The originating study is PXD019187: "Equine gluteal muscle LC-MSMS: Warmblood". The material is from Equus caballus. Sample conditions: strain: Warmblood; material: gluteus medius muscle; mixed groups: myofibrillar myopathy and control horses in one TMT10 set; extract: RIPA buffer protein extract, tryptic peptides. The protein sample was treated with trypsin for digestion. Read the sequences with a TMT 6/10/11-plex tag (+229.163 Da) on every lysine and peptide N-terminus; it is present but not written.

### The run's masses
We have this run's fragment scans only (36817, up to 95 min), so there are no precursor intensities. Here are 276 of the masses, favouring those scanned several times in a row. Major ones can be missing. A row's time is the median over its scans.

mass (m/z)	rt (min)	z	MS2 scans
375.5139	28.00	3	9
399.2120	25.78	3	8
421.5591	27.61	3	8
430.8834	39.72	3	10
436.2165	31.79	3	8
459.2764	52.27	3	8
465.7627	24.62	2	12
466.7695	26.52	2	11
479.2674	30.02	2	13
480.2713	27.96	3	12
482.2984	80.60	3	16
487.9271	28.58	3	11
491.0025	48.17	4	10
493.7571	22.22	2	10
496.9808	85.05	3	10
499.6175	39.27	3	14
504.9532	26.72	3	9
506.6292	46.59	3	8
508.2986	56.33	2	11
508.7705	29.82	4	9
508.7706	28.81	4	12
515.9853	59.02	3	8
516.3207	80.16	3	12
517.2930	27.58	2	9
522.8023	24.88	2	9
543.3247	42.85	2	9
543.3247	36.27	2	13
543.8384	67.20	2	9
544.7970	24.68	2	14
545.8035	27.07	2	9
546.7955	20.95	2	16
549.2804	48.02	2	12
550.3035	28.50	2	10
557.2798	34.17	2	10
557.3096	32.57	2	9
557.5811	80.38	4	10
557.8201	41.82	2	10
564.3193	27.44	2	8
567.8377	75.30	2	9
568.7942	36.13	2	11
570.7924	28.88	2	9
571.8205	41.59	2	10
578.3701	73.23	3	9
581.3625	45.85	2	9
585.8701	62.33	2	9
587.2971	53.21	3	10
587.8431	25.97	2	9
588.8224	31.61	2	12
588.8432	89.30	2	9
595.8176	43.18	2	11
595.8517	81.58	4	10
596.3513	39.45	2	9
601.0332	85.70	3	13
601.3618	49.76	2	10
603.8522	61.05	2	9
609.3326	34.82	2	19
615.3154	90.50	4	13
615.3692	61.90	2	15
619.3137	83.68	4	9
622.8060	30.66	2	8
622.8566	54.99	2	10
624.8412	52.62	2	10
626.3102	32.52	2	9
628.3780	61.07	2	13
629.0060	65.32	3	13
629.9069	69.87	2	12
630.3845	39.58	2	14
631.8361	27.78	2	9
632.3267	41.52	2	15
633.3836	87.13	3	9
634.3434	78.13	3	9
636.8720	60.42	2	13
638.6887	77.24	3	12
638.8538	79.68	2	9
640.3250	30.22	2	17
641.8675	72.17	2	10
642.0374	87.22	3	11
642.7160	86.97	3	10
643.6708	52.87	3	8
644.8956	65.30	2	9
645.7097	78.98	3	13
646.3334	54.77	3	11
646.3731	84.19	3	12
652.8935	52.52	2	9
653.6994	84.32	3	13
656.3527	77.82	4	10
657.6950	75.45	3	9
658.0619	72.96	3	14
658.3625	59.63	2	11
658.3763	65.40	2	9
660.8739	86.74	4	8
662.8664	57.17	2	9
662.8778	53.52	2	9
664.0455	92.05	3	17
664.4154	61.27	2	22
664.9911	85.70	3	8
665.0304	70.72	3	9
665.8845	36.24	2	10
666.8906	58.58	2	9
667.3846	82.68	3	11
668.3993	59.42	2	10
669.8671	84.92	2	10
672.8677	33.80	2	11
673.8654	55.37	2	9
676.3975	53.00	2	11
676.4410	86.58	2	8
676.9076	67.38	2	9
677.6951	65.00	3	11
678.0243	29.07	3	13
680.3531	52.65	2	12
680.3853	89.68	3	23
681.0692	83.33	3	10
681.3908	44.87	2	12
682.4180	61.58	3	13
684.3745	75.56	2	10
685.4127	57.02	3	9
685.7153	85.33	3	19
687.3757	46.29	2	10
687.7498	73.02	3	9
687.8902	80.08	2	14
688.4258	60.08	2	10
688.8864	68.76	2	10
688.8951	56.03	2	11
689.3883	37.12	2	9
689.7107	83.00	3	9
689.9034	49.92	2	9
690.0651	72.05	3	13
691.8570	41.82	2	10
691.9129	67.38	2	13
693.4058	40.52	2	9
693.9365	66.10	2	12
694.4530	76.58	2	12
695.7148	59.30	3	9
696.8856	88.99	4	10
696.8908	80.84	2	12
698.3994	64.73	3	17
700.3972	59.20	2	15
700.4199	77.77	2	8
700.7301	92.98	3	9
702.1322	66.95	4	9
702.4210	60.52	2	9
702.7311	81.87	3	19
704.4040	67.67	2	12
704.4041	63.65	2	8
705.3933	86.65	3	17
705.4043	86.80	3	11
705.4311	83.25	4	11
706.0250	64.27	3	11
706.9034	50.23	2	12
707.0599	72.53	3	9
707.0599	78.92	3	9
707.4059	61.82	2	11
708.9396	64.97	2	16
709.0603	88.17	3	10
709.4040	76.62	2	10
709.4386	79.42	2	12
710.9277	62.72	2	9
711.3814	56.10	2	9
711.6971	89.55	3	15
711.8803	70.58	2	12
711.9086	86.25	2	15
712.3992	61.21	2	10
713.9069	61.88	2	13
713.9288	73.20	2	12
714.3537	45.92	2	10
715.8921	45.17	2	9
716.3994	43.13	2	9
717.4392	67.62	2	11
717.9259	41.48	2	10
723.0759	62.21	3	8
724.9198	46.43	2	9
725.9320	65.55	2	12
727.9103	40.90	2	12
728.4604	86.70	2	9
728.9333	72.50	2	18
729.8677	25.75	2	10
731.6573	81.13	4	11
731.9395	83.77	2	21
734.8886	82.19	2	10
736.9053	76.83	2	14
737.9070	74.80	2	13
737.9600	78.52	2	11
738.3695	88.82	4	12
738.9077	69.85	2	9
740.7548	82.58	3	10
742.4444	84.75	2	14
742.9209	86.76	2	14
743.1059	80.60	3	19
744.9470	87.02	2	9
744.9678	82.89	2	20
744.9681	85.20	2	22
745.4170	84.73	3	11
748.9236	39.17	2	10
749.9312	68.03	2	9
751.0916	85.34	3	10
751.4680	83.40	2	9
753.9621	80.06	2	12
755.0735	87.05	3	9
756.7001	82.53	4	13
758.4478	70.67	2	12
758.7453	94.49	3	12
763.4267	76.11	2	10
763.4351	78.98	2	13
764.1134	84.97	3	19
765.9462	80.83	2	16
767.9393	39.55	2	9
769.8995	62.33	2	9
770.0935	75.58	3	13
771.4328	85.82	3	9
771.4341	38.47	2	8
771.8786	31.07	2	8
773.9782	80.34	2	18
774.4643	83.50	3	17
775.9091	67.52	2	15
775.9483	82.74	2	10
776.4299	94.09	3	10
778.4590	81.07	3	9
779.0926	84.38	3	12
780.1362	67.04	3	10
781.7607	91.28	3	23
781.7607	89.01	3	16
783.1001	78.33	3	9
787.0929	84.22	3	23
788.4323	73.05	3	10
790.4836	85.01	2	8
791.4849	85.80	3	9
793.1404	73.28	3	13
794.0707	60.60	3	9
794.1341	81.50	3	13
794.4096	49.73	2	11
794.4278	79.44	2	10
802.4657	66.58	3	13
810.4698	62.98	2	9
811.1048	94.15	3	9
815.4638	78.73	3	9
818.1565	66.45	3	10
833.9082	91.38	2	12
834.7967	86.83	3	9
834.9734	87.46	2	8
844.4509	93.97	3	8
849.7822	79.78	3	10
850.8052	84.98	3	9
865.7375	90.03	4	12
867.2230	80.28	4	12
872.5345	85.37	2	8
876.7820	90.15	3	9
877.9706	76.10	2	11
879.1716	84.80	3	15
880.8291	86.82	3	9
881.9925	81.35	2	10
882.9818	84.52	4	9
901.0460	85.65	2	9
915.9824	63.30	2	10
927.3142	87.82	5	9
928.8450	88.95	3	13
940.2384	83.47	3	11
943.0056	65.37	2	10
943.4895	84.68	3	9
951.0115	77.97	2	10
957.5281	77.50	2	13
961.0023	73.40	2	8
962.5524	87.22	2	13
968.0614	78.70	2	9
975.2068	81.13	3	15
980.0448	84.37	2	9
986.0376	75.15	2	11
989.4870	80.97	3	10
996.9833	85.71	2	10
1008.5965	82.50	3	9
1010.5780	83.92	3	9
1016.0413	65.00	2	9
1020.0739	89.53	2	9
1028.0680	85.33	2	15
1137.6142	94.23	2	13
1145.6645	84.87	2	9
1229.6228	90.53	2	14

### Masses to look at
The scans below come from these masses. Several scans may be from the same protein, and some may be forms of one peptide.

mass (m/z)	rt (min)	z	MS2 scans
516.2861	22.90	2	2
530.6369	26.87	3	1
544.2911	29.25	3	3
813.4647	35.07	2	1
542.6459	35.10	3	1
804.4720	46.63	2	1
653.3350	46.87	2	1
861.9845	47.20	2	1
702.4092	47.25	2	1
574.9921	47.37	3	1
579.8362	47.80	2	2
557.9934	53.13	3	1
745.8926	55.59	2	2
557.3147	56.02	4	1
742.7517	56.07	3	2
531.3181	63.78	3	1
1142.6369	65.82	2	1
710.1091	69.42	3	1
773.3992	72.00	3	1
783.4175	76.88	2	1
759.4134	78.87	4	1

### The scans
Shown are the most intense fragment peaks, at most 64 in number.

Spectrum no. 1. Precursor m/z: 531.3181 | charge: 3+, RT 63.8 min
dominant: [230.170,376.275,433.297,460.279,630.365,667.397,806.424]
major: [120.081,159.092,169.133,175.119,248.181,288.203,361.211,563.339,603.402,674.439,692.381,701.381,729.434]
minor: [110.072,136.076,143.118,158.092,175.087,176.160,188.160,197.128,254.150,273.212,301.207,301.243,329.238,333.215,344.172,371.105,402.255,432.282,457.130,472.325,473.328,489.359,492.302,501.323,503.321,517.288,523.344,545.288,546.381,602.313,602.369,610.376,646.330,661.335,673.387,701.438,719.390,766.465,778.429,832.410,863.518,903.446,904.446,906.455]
Peptide call: ATVEVPVGSFK (0.99)
What each peak is: 376.28: y1; 523.34: y2; 610.38: y3; 667.40: y4; 766.47: y5; 863.52: y6; 301.21: b1; 402.26: b2; 501.32: b3; 630.37: b4; 729.43: b5; 273.21: a1; 473.33: a3; 602.37: a4; 701.44: a5; 254.15: int(PVG); 120.08: immonium F; 230.17: tag ion

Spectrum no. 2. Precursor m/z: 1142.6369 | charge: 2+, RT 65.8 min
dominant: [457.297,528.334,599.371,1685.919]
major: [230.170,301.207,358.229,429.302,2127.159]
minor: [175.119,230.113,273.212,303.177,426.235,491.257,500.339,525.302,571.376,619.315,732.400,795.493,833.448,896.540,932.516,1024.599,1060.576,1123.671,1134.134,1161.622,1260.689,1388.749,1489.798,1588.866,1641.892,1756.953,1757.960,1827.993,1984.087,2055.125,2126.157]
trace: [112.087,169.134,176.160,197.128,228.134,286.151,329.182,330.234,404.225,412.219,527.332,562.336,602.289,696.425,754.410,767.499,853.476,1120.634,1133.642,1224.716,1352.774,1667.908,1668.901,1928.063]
Peptide call: AGVAAPVTQVTQVTLQSTQR (0.99)
What each peak is: 175.12: y1; 303.18: y2; 404.23: y3; 491.26: y4; 619.32: y5; 732.40: y6; 833.45: y7; 932.52: y8; 1060.58: y9; 1161.62: y10; 1260.69: y11; 1388.75: y12; 1489.80: y13; 1588.87: y14; 1685.92: y15; 1756.95: y16; 1827.99: y17; 1984.09: y19; 301.21: b1; 358.23: b2; 457.30: b3; 528.33: b4; 599.37: b5; 696.43: b6; 795.49: b7; 896.54: b8; 1024.60: b9; 1123.67: b10; 1224.72: b11; 1352.77: b12; 286.15: y2-NH3; 602.29: y5-NH3; 1667.91: y15-H2O; 1668.90: y15-NH3; 273.21: a1; 330.23: a2; 429.30: a3; 500.34: a4; 571.38: a5; 767.50: a7; 1133.64: precursor-H2O^2+; 1134.13: precursor-NH3^2+; 169.13: int(PV-CO); 197.13: int(PV); 228.13: int(QV); 230.11: int(TQ); 329.18: int(VTQ); 426.24: int(PVTQ); 525.30: int(PVTQV); 112.09: immonium R-NH3; 230.17: tag ion; 1757.96: y16 isotope

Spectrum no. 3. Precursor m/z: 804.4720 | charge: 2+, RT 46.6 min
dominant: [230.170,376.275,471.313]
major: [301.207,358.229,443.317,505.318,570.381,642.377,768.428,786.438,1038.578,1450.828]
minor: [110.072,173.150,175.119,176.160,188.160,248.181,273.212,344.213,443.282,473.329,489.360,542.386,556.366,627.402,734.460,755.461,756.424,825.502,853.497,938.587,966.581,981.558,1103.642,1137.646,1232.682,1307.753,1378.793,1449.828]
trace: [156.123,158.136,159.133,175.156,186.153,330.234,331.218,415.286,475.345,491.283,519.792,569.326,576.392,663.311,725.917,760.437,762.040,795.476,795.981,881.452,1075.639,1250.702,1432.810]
Peptide call: AGIVGPELHEK (0.99)
What each peak is: 376.28: y1; 505.32: y2; 642.38: y3; 755.46: y4; 981.56: y6; 491.28: y6^2+; 1038.58: y7; 519.79: y7^2+; 1137.65: y8; 569.33: y8^2+; 1307.75: y10; 301.21: b1; 358.23: b2; 471.31: b3; 570.38: b4; 627.40: b5; 853.50: b7; 966.58: b8; 1103.64: b9; 1232.68: b10; 273.21: a1; 330.23: a2; 443.32: a3; 542.39: a4; 825.50: a7; 938.59: a8; 1075.64: a9; 795.48: precursor-H2O^2+; 110.07: immonium H; 230.17: tag ion; 795.98: precursor-H2O^2+ isotope

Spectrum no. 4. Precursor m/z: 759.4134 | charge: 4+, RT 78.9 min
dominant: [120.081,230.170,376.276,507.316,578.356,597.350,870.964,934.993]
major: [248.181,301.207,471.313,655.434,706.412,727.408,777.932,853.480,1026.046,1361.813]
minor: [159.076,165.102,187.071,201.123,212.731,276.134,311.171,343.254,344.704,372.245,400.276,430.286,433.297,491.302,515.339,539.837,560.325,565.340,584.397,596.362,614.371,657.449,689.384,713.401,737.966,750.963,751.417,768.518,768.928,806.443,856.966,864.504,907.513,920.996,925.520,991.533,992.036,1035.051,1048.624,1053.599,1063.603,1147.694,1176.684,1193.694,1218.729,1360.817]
Peptide call: AVTGYKDPYTGEQISLFQAMK (0.99)
What each peak is: 376.28: y1; 507.32: y2; 578.36: y3; 706.41: y4; 853.48: y5; 1053.60: y7; 301.21: b1; 400.28: b2; 539.84: b6^2+; 1193.69: b7; 597.35: b7^2+; 727.41: b9^2+; 777.93: b10^2+; 806.44: b11^2+; 870.96: b12^2+; 934.99: b13^2+; 991.53: b14^2+; 1035.05: b15^2+; 689.38: y4-NH3; 768.93: b10-H2O^2+; 1026.05: b15-H2O^2+; 159.08: int(TG); 187.07: int(GE); 201.12: int(VT); 276.13: int(FQ); 120.08: immonium F; 230.17: tag ion; 992.04: b14^2+ isotope

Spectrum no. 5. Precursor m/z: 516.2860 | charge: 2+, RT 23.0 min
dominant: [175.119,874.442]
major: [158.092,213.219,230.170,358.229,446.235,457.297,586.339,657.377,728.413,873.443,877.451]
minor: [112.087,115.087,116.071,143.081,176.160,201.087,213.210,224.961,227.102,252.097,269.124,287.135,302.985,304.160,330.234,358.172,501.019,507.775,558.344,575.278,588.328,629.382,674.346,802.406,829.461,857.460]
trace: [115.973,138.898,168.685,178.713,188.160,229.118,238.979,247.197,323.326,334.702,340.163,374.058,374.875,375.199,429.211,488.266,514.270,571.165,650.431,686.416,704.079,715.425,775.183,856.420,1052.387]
Peptide call: QVEAAER (0.99)
What each peak is: 175.12: y1; 304.16: y2; 375.20: y3; 446.24: y4; 575.28: y5; 674.35: y6; 358.23: b1; 457.30: b2; 586.34: b3; 657.38: b4; 728.41: b5; 857.46: b6; 158.09: y1-NH3; 287.14: y2-NH3; 358.17: y3-NH3; 429.21: y4-NH3; 330.23: a1; 558.34: a3; 629.38: a4; 829.46: a6; 507.78: precursor-NH3^2+; 115.09: int(AA-CO); 143.08: int(AA); 201.09: int(EA); 229.12: int(VE); 112.09: immonium R-NH3; 230.17: tag ion

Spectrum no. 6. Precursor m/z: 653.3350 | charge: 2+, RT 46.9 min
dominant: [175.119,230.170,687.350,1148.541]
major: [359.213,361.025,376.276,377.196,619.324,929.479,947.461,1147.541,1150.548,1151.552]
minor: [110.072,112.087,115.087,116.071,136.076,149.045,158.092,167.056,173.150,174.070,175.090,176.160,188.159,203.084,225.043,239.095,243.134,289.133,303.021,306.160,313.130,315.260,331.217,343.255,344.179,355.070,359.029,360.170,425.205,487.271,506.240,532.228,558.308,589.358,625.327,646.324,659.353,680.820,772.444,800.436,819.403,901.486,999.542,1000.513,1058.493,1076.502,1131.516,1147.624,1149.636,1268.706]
Peptide call: EQAELEAMR (0.99)
What each peak is: 175.12: y1; 306.16: y2; 377.20: y3; 506.24: y4; 619.32: y5; 819.40: y7; 947.46: y8; 359.21: b1; 487.27: b2; 558.31: b3; 687.35: b4; 800.44: b5; 929.48: b6; 1000.51: b7; 158.09: y1-NH3; 289.13: y2-NH3; 360.17: y3-NH3; 331.22: a1; 659.35: a4; 772.44: a5; 901.49: a6; 175.09: int(AM-CO); 203.08: int(AM); 243.13: int(EL); 112.09: immonium R-NH3; 230.17: tag ion

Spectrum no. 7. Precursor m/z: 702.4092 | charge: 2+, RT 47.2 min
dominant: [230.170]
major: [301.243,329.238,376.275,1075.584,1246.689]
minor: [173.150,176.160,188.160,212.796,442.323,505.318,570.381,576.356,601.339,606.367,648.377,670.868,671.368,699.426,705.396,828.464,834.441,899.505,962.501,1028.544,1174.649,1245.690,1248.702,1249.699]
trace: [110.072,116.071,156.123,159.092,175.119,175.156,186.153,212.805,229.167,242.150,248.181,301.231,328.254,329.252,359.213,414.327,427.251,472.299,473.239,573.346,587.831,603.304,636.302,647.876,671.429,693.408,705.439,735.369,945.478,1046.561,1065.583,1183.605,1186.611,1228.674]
Peptide call: VLQEEAEK (0.99)
What each peak is: 376.28: y1; 505.32: y2; 576.36: y3; 705.40: y4; 834.44: y5; 962.50: y6; 1075.58: y7; 329.24: b1; 442.32: b2; 570.38: b3; 699.43: b4; 828.46: b5; 899.51: b6; 1028.54: b7; 945.48: y6-NH3; 473.24: y6-NH3^2+; 301.24: a1; 414.33: a2; 671.43: a4; 693.41: precursor-H2O^2+; 230.17: tag ion

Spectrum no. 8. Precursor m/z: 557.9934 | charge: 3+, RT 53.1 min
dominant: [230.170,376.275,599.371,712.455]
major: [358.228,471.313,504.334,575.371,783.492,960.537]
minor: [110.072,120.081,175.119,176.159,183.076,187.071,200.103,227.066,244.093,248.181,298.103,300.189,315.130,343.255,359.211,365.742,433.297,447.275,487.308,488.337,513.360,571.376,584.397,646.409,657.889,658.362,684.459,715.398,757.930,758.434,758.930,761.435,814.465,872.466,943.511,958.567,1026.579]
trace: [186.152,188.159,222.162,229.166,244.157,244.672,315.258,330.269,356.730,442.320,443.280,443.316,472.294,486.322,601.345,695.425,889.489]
Peptide call: QLQLAQDAAQK (0.99)
What each peak is: 376.28: y1; 504.33: y2; 575.37: y3; 646.41: y4; 761.44: y5; 889.49: y6; 960.54: y7; 601.35: y9^2+; 358.23: b1; 471.31: b2; 599.37: b3; 712.46: b4; 783.49: b5; 1026.58: b7; 486.32: y2-H2O; 487.31: y2-NH3; 244.16: y2-NH3^2+; 872.47: y6-NH3; 943.51: y7-NH3; 695.43: b4-NH3; 443.32: a2; 571.38: a3; 684.46: a4; 187.07: int(DA); 200.10: int(AQ); 244.09: int(QD); 315.13: int(AQD); 230.17: tag ion

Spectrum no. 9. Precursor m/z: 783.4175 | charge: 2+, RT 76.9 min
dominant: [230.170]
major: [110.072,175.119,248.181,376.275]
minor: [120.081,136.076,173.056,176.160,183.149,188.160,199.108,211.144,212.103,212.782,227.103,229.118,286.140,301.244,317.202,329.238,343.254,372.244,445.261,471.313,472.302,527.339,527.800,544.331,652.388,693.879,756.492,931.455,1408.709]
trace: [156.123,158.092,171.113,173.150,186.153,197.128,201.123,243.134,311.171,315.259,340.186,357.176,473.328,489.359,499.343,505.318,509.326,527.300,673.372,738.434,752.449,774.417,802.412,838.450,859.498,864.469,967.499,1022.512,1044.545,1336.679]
Peptide call: SQVEEELFSLR (0.99)
What each peak is: 175.12: y1; 1022.51: y8; 317.20: b1; 445.26: b2; 544.33: b3; 673.37: b4; 802.41: b5; 931.46: b6; 1044.55: b7; 158.09: y1-NH3; 527.30: b3-NH3; 774.42: precursor-H2O^2+; 120.08: immonium F; 230.17: tag ion

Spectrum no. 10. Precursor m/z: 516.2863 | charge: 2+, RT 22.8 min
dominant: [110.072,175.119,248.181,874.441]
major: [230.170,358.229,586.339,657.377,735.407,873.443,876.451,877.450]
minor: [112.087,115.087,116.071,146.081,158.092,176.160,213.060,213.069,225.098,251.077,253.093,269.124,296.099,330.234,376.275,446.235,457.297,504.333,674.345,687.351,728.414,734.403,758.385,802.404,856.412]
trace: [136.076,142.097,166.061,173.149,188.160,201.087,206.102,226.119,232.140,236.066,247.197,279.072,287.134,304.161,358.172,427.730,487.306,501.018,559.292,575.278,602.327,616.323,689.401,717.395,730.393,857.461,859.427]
The same precursor as scan 5 and at about the same time. Shared peaks include that scan's b4, b5, b6, y1, y2, y4, y5 and y6.
Peptide call: QVEAAER (0.99)
What each peak is: 175.12: y1; 304.16: y2; 446.24: y4; 575.28: y5; 674.35: y6; 358.23: b1; 457.30: b2; 586.34: b3; 657.38: b4; 728.41: b5; 857.46: b6; 158.09: y1-NH3; 287.13: y2-NH3; 358.17: y3-NH3; 330.23: a1; 112.09: immonium R-NH3; 230.17: tag ion

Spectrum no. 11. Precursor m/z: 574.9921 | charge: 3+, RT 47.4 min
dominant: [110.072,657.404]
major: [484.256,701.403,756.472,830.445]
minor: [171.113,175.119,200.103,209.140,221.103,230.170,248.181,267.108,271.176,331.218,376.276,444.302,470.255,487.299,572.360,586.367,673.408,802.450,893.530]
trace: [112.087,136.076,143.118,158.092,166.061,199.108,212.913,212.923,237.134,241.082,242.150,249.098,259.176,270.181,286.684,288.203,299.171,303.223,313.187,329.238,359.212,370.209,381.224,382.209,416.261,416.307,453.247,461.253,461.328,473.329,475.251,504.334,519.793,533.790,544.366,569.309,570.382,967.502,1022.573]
Peptide call: TLQEEHVAVAQLR (0.99)
What each peak is: 175.12: y1; 288.20: y2; 416.26: y3; 487.30: y4; 586.37: y5; 657.40: y6; 756.47: y7; 893.53: y8; 1022.57: y9; 331.22: b1; 444.30: b2; 572.36: b3; 701.40: b4; 830.45: b5; 967.50: b6; 484.26: b6^2+; 533.79: b7^2+; 569.31: b8^2+; 158.09: y1-NH3; 271.18: y2-NH3; 475.25: b6-H2O^2+; 303.22: a1; 416.31: a2; 544.37: a3; 673.41: a4; 802.45: a5; 143.12: int(VA-CO); 171.11: int(VA); 200.10: int(AQ); 209.14: int(HV-CO); 237.13: int(HV); 242.15: int(LQ); 249.10: int(EH-H2O); 267.11: int(EH); 270.18: int(VAV); 299.17: int(VAQ); 313.19: int(AQL); 370.21: int(AVAQ); 110.07: immonium H; 112.09: immonium R-NH3; 230.17: tag ion

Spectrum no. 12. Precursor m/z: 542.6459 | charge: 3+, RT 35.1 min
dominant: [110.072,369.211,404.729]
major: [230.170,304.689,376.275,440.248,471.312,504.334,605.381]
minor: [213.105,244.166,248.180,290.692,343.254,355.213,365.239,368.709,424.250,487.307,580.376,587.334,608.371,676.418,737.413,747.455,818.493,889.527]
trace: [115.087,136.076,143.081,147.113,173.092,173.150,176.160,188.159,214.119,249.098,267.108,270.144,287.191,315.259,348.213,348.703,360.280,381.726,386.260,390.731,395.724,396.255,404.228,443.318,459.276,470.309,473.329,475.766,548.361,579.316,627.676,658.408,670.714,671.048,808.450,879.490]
Peptide call: LQHEAAAATQK (0.99)
What each peak is: 376.28: y1; 504.33: y2; 605.38: y3; 676.42: y4; 747.46: y5; 818.49: y6; 889.53: y7; 343.25: b1; 471.31: b2; 608.37: b3; 304.69: b3^2+; 737.41: b4; 369.21: b4^2+; 808.45: b5; 404.73: b5^2+; 879.49: b6; 440.25: b6^2+; 475.77: b7^2+; 487.31: y2-NH3; 658.41: y4-H2O; 395.72: b5-H2O^2+; 315.26: a1; 443.32: a2; 580.38: a3; 115.09: int(AA-CO); 143.08: int(AA); 173.09: int(AT); 214.12: int(AAA); 249.10: int(HE-H2O); 267.11: int(HE); 110.07: immonium H; 230.17: tag ion

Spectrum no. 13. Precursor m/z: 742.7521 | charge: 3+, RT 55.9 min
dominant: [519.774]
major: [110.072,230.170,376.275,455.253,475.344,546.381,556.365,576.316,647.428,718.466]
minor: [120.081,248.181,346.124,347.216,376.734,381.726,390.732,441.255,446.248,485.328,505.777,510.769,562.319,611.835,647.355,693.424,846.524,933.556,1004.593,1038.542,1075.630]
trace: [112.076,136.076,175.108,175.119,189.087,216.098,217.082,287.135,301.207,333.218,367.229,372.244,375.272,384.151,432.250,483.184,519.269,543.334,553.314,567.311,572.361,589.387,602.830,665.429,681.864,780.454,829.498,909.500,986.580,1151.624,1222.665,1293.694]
Peptide call: AALAHSEEIAASQATAVK (0.99)
What each peak is: 376.28: y1; 475.34: y2; 546.38: y3; 647.43: y4; 718.47: y5; 846.52: y6; 933.56: y7; 1004.59: y8; 1075.63: y9; 301.21: b1; 372.24: b2; 485.33: b3; 556.37: b4; 693.42: b5; 347.22: b5^2+; 780.45: b6; 390.73: b6^2+; 909.50: b7; 455.25: b7^2+; 1038.54: b8; 519.77: b8^2+; 1151.62: b9; 576.32: b9^2+; 1222.67: b10; 611.84: b10^2+; 1293.69: b11; 647.36: b11^2+; 829.50: y6-NH3; 986.58: y8-H2O; 381.73: b6-H2O^2+; 446.25: b7-H2O^2+; 510.77: b8-H2O^2+; 567.31: b9-H2O^2+; 602.83: b10-H2O^2+; 681.86: b12-H2O^2+; 665.43: a5; 189.09: int(SE-CO); 216.10: int(SQ); 217.08: int(SE); 287.14: int(ASQ); 346.12: int(SEE); 483.18: int(HSEE); 110.07: immonium H; 230.17: tag ion

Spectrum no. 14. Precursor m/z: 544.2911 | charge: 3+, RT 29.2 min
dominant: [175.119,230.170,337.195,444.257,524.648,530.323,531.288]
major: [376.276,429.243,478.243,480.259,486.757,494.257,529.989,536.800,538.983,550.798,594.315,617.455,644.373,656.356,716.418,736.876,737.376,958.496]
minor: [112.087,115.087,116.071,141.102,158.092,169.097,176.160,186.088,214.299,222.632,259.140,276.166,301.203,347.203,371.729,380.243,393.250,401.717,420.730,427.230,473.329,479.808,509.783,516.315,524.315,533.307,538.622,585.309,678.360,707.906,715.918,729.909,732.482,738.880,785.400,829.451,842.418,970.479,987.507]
Peptide call: ARTDEGQLSPATR (0.99)
What each peak is: 175.12: y1; 276.17: y2; 347.20: y3; 444.26: y4; 222.63: y4^2+; 531.29: y5; 644.37: y6; 829.45: y8; 958.50: y9; 337.20: b4^2+; 401.72: b5^2+; 987.51: b7; 494.26: b7^2+; 550.80: b8^2+; 594.32: b9^2+; 678.36: b11^2+; 158.09: y1-NH3; 259.14: y2-NH3; 427.23: y4-NH3; 656.36: b4-NH3; 785.40: b5-NH3; 842.42: b6-NH3; 970.48: b7-NH3; 585.31: b9-H2O^2+; 538.62: precursor-NH3^3+; 141.10: int(PA-CO); 169.10: int(PA); 186.09: int(GQ); 112.09: immonium R-NH3; 230.17: tag ion

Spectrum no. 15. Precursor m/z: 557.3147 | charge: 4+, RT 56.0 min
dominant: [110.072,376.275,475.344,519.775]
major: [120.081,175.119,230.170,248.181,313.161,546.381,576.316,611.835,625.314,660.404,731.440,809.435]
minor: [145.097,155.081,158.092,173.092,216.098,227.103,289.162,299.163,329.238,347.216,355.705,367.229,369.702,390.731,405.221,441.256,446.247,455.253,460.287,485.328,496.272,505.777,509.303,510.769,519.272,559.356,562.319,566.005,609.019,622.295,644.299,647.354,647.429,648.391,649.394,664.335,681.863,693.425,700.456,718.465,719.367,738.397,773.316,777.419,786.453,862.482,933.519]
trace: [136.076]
Same neutral mass as scan 13, in a different charge state and at about the same time. The peaks in common include scan 13's b9^2+, b10^2+, b11^2+, y1, y2, y3, y4 and y5.
Peptide call: AALAHSEEIAASQATAVK (0.99)
What each peak is: 376.28: y1; 475.34: y2; 546.38: y3; 647.43: y4; 718.47: y5; 485.33: b3; 693.43: b5; 347.22: b5^2+; 390.73: b6^2+; 455.25: b7^2+; 519.78: b8^2+; 576.32: b9^2+; 611.84: b10^2+; 647.35: b11^2+; 700.46: y5-H2O; 446.25: b7-H2O^2+; 510.77: b8-H2O^2+; 681.86: b12-H2O^2+; 145.10: int(AT-CO); 155.08: int(AT-H2O); 173.09: int(AT); 216.10: int(SQ); 110.07: immonium H; 230.17: tag ion

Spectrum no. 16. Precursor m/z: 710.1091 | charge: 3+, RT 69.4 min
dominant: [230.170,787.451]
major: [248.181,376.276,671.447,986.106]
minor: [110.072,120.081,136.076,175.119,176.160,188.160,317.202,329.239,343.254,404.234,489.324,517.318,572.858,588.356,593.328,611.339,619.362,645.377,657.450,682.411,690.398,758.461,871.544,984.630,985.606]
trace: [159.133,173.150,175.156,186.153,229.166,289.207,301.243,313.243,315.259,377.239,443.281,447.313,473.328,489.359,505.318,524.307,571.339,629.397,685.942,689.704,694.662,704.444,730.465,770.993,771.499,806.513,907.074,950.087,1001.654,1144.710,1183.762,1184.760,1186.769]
Peptide call: SSIAGLLLKPANEK (0.99)
What each peak is: 376.28: y1; 505.32: y2; 619.36: y3; 690.40: y4; 787.45: y5; 1144.71: y6; 572.86: y6^2+; 629.40: y7^2+; 685.94: y8^2+; 770.99: y10^2+; 806.51: y11^2+; 317.20: b1; 404.23: b2; 517.32: b3; 588.36: b4; 645.38: b5; 758.46: b6; 871.54: b7; 984.63: b8; 671.45: b9^2+; 289.21: a1; 489.32: a3; 730.47: a6; 704.44: precursor-NH3^3+; 230.17: tag ion; 771.50: y10^2+ isotope

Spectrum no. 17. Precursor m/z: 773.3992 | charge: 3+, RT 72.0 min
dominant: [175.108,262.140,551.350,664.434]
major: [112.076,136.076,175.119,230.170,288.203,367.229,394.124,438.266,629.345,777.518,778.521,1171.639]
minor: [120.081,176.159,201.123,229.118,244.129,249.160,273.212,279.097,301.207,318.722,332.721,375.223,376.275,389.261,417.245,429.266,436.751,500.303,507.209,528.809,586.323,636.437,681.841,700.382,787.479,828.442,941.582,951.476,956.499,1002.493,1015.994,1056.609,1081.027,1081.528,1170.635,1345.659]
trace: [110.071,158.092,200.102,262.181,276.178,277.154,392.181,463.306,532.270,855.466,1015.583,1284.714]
Peptide call: AQAEAQQPMFDALRDELR (0.99)
What each peak is: 175.12: y1; 288.20: y2; 417.25: y3; 532.27: y4; 436.75: y7^2+; 681.84: y11^2+; 301.21: b1; 429.27: b2; 500.30: b3; 629.35: b4; 700.38: b5; 828.44: b6; 956.50: b7; 951.48: b15^2+; 1015.99: b16^2+; 158.09: y1-NH3; 855.47: y7-NH3; 1345.66: y11-NH3; 273.21: a1; 120.08: immonium F; 230.17: tag ion

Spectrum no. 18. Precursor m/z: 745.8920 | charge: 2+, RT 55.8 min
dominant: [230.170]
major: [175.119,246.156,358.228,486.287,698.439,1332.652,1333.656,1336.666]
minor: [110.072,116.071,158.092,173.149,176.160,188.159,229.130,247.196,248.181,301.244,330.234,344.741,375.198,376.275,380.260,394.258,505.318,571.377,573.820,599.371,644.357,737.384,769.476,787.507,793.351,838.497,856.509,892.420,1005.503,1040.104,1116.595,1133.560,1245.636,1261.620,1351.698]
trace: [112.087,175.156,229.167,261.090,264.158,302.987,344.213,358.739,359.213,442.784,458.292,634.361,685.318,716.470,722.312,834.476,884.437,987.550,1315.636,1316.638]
Peptide call: QQLVASMEEAR (0.99)
What each peak is: 175.12: y1; 246.16: y2; 375.20: y3; 722.31: y6; 793.35: y7; 892.42: y8; 1005.50: y9; 1133.56: y10; 358.23: b1; 486.29: b2; 599.37: b3; 698.44: b4; 769.48: b5; 856.51: b6; 987.55: b7; 1116.60: b8; 1245.64: b9; 158.09: y1-NH3; 229.13: y2-NH3; 838.50: b6-H2O; 330.23: a1; 458.29: a2; 571.38: a3; 737.38: precursor-NH3^2+; 261.09: int(ME); 112.09: immonium R-NH3; 230.17: tag ion

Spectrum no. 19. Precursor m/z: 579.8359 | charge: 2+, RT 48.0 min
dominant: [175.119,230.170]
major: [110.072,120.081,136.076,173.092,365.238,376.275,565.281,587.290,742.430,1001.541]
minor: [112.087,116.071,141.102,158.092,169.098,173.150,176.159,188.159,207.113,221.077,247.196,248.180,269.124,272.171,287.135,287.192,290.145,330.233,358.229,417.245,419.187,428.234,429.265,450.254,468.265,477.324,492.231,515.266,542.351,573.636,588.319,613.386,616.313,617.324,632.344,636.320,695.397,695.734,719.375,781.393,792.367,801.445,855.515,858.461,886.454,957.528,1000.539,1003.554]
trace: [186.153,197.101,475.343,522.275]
Peptide call: QAIAELER (0.99)
What each peak is: 175.12: y1; 417.25: y3; 617.32: y5; 801.45: y7; 358.23: b1; 429.27: b2; 542.35: b3; 613.39: b4; 742.43: b5; 855.52: b6; 158.09: y1-NH3; 287.14: y2-NH3; 330.23: a1; 112.09: immonium R-NH3; 230.17: tag ion

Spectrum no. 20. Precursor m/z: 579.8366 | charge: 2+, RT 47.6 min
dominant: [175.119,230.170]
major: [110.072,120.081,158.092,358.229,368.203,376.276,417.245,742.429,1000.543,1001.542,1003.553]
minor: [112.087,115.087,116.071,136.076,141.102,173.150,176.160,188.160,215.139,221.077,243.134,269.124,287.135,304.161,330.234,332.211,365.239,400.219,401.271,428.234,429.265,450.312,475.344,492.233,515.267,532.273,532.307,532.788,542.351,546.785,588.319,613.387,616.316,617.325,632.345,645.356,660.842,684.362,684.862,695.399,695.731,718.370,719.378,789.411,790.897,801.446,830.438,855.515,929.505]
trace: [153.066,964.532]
The same precursor as scan 19 and at about the same time. Shared peaks include that scan's b3, b4, b5, b6, y1, y3, y5 and y7.
Peptide call: QAIAELER (0.99)
What each peak is: 175.12: y1; 304.16: y2; 417.25: y3; 617.33: y5; 801.45: y7; 358.23: b1; 429.27: b2; 542.35: b3; 613.39: b4; 742.43: b5; 855.52: b6; 158.09: y1-NH3; 287.14: y2-NH3; 400.22: y3-NH3; 330.23: a1; 401.27: a2; 112.09: immonium R-NH3; 230.17: tag ion

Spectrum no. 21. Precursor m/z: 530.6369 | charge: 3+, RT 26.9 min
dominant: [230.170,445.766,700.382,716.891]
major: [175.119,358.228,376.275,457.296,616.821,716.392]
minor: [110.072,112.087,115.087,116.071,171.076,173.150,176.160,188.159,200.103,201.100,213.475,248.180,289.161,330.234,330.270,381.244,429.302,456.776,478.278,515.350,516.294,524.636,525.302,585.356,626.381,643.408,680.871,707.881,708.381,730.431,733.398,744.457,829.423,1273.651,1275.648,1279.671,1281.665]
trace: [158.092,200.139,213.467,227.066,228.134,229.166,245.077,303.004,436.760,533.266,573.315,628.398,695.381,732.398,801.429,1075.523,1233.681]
Peptide call: QVQDETQRK (0.99)
What each peak is: 376.28: y1; 381.24: y4^2+; 445.77: y5^2+; 358.23: b1; 457.30: b2; 585.36: b3; 700.38: b4; 829.42: b5; 515.35: y2-NH3; 643.41: y3-NH3; 744.46: y4-NH3; 436.76: y5-H2O^2+; 330.23: a1; 429.30: a2; 801.43: a5; 524.64: precursor-H2O^3+; 112.09: immonium R-NH3; 230.17: tag ion

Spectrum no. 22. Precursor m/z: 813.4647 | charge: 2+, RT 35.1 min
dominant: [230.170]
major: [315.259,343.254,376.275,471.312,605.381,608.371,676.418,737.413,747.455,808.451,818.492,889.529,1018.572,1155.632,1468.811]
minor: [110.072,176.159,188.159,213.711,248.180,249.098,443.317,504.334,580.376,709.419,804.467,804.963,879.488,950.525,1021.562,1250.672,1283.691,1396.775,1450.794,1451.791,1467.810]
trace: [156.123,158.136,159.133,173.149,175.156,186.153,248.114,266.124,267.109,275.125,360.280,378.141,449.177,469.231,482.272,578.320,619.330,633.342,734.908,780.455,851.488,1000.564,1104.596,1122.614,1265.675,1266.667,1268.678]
The same neutral mass as scan 12, at another charge and at about the same time. Recurring here: that scan's b6, y1, y2, y3, y4, y5, y6 and y7.
Peptide call: LQHEAAAATQK (0.99)
What each peak is: 376.28: y1; 504.33: y2; 605.38: y3; 676.42: y4; 747.46: y5; 818.49: y6; 889.53: y7; 1018.57: y8; 1155.63: y9; 578.32: y9^2+; 1283.69: y10; 343.25: b1; 471.31: b2; 608.37: b3; 737.41: b4; 808.45: b5; 879.49: b6; 950.53: b7; 1021.56: b8; 1122.61: b9; 1250.67: b10; 1000.56: y8-H2O; 1265.68: y10-H2O; 1266.67: y10-NH3; 633.34: y10-H2O^2+; 1104.60: b9-H2O; 315.26: a1; 443.32: a2; 580.38: a3; 709.42: a4; 780.46: a5; 851.49: a6; 804.47: precursor-H2O^2+; 804.96: precursor-NH3^2+; 249.10: int(HE-H2O); 266.12: int(QH); 267.11: int(HE); 110.07: immonium H; 230.17: tag ion

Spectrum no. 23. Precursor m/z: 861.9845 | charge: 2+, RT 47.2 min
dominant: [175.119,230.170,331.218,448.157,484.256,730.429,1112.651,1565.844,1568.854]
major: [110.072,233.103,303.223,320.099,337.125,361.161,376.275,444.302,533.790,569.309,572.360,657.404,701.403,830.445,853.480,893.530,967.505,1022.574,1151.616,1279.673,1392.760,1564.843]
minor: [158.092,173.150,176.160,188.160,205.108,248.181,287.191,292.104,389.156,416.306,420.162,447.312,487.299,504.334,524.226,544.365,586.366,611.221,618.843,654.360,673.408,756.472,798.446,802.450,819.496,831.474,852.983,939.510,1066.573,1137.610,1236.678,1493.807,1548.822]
Same neutral mass as scan 11, at another charge and at about the same time. Shared peaks include scan 11's b8^2+, y1, y4, y5, y6, y7, y8 and y9.
Peptide call: TLQEEHVAVAQLR (0.99)
What each peak is: 175.12: y1; 487.30: y4; 586.37: y5; 657.40: y6; 756.47: y7; 893.53: y8; 1022.57: y9; 1151.62: y10; 1279.67: y11; 1392.76: y12; 331.22: b1; 444.30: b2; 572.36: b3; 701.40: b4; 830.45: b5; 967.51: b6; 484.26: b6^2+; 1066.57: b7; 533.79: b7^2+; 1137.61: b8; 569.31: b8^2+; 1236.68: b9; 618.84: b9^2+; 654.36: b10^2+; 158.09: y1-NH3; 303.22: a1; 416.31: a2; 544.37: a3; 673.41: a4; 802.45: a5; 939.51: a6; 852.98: precursor-H2O^2+; 853.48: precursor-NH3^2+; 110.07: immonium H; 230.17: tag ion

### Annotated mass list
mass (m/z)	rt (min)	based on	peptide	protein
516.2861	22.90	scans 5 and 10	QVEAAER	PLEC
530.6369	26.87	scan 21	QVQDETQRK	PLEC
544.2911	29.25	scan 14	ARTDEGQLSPATR	PLEC
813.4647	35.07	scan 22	LQHEAAAATQK	PLEC
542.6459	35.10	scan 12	LQHEAAAATQK	PLEC
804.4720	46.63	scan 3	AGIVGPELHEK	PLEC
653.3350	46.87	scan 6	EQAELEAMR	PLEC
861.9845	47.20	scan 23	TLQEEHVAVAQLR	PLEC
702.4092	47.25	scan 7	VLQEEAEK	PLEC
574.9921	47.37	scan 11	TLQEEHVAVAQLR	PLEC
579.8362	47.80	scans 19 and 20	QAIAELER	PLEC
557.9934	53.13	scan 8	QLQLAQDAAQK	PLEC
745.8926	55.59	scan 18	QQLVASMEEAR	PLEC
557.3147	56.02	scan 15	AALAHSEEIAASQATAVK	PLEC
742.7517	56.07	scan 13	AALAHSEEIAASQATAVK	PLEC
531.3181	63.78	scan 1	ATVEVPVGSFK	PLEC
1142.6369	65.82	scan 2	AGVAAPVTQVTQVTLQSTQR	PLEC
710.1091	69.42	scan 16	SSIAGLLLKPANEK	PLEC
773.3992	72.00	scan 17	AQAEAQQPMFDALRDELR	PLEC
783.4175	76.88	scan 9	SQVEEELFSLR	PLEC
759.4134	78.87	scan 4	AVTGYKDPYTGEQISLFQAMK	PLEC

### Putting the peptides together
- Scans 1, 2, 3, 4, 5, 6, 7, 8, 9, 10, 11, 12, 13, 14, 15, 16, 17, 18, 19, 20, 21, 22 and 23: 18 peptides of Plectin (PLEC, A0A9L0RSR0). These scans cover residues 724-743, 805-817, 1367-1384, 1669-1675, 1732-1740, 1825-1837, 1969-1979, 2193-2201, 2265-2275, 2454-2464, 2495-2502, 2680-2687, 2776-2786, 2837-2854, 2926-2939, 3003-3023, 3467-3477 and 3645-3655 of its 4777 residues.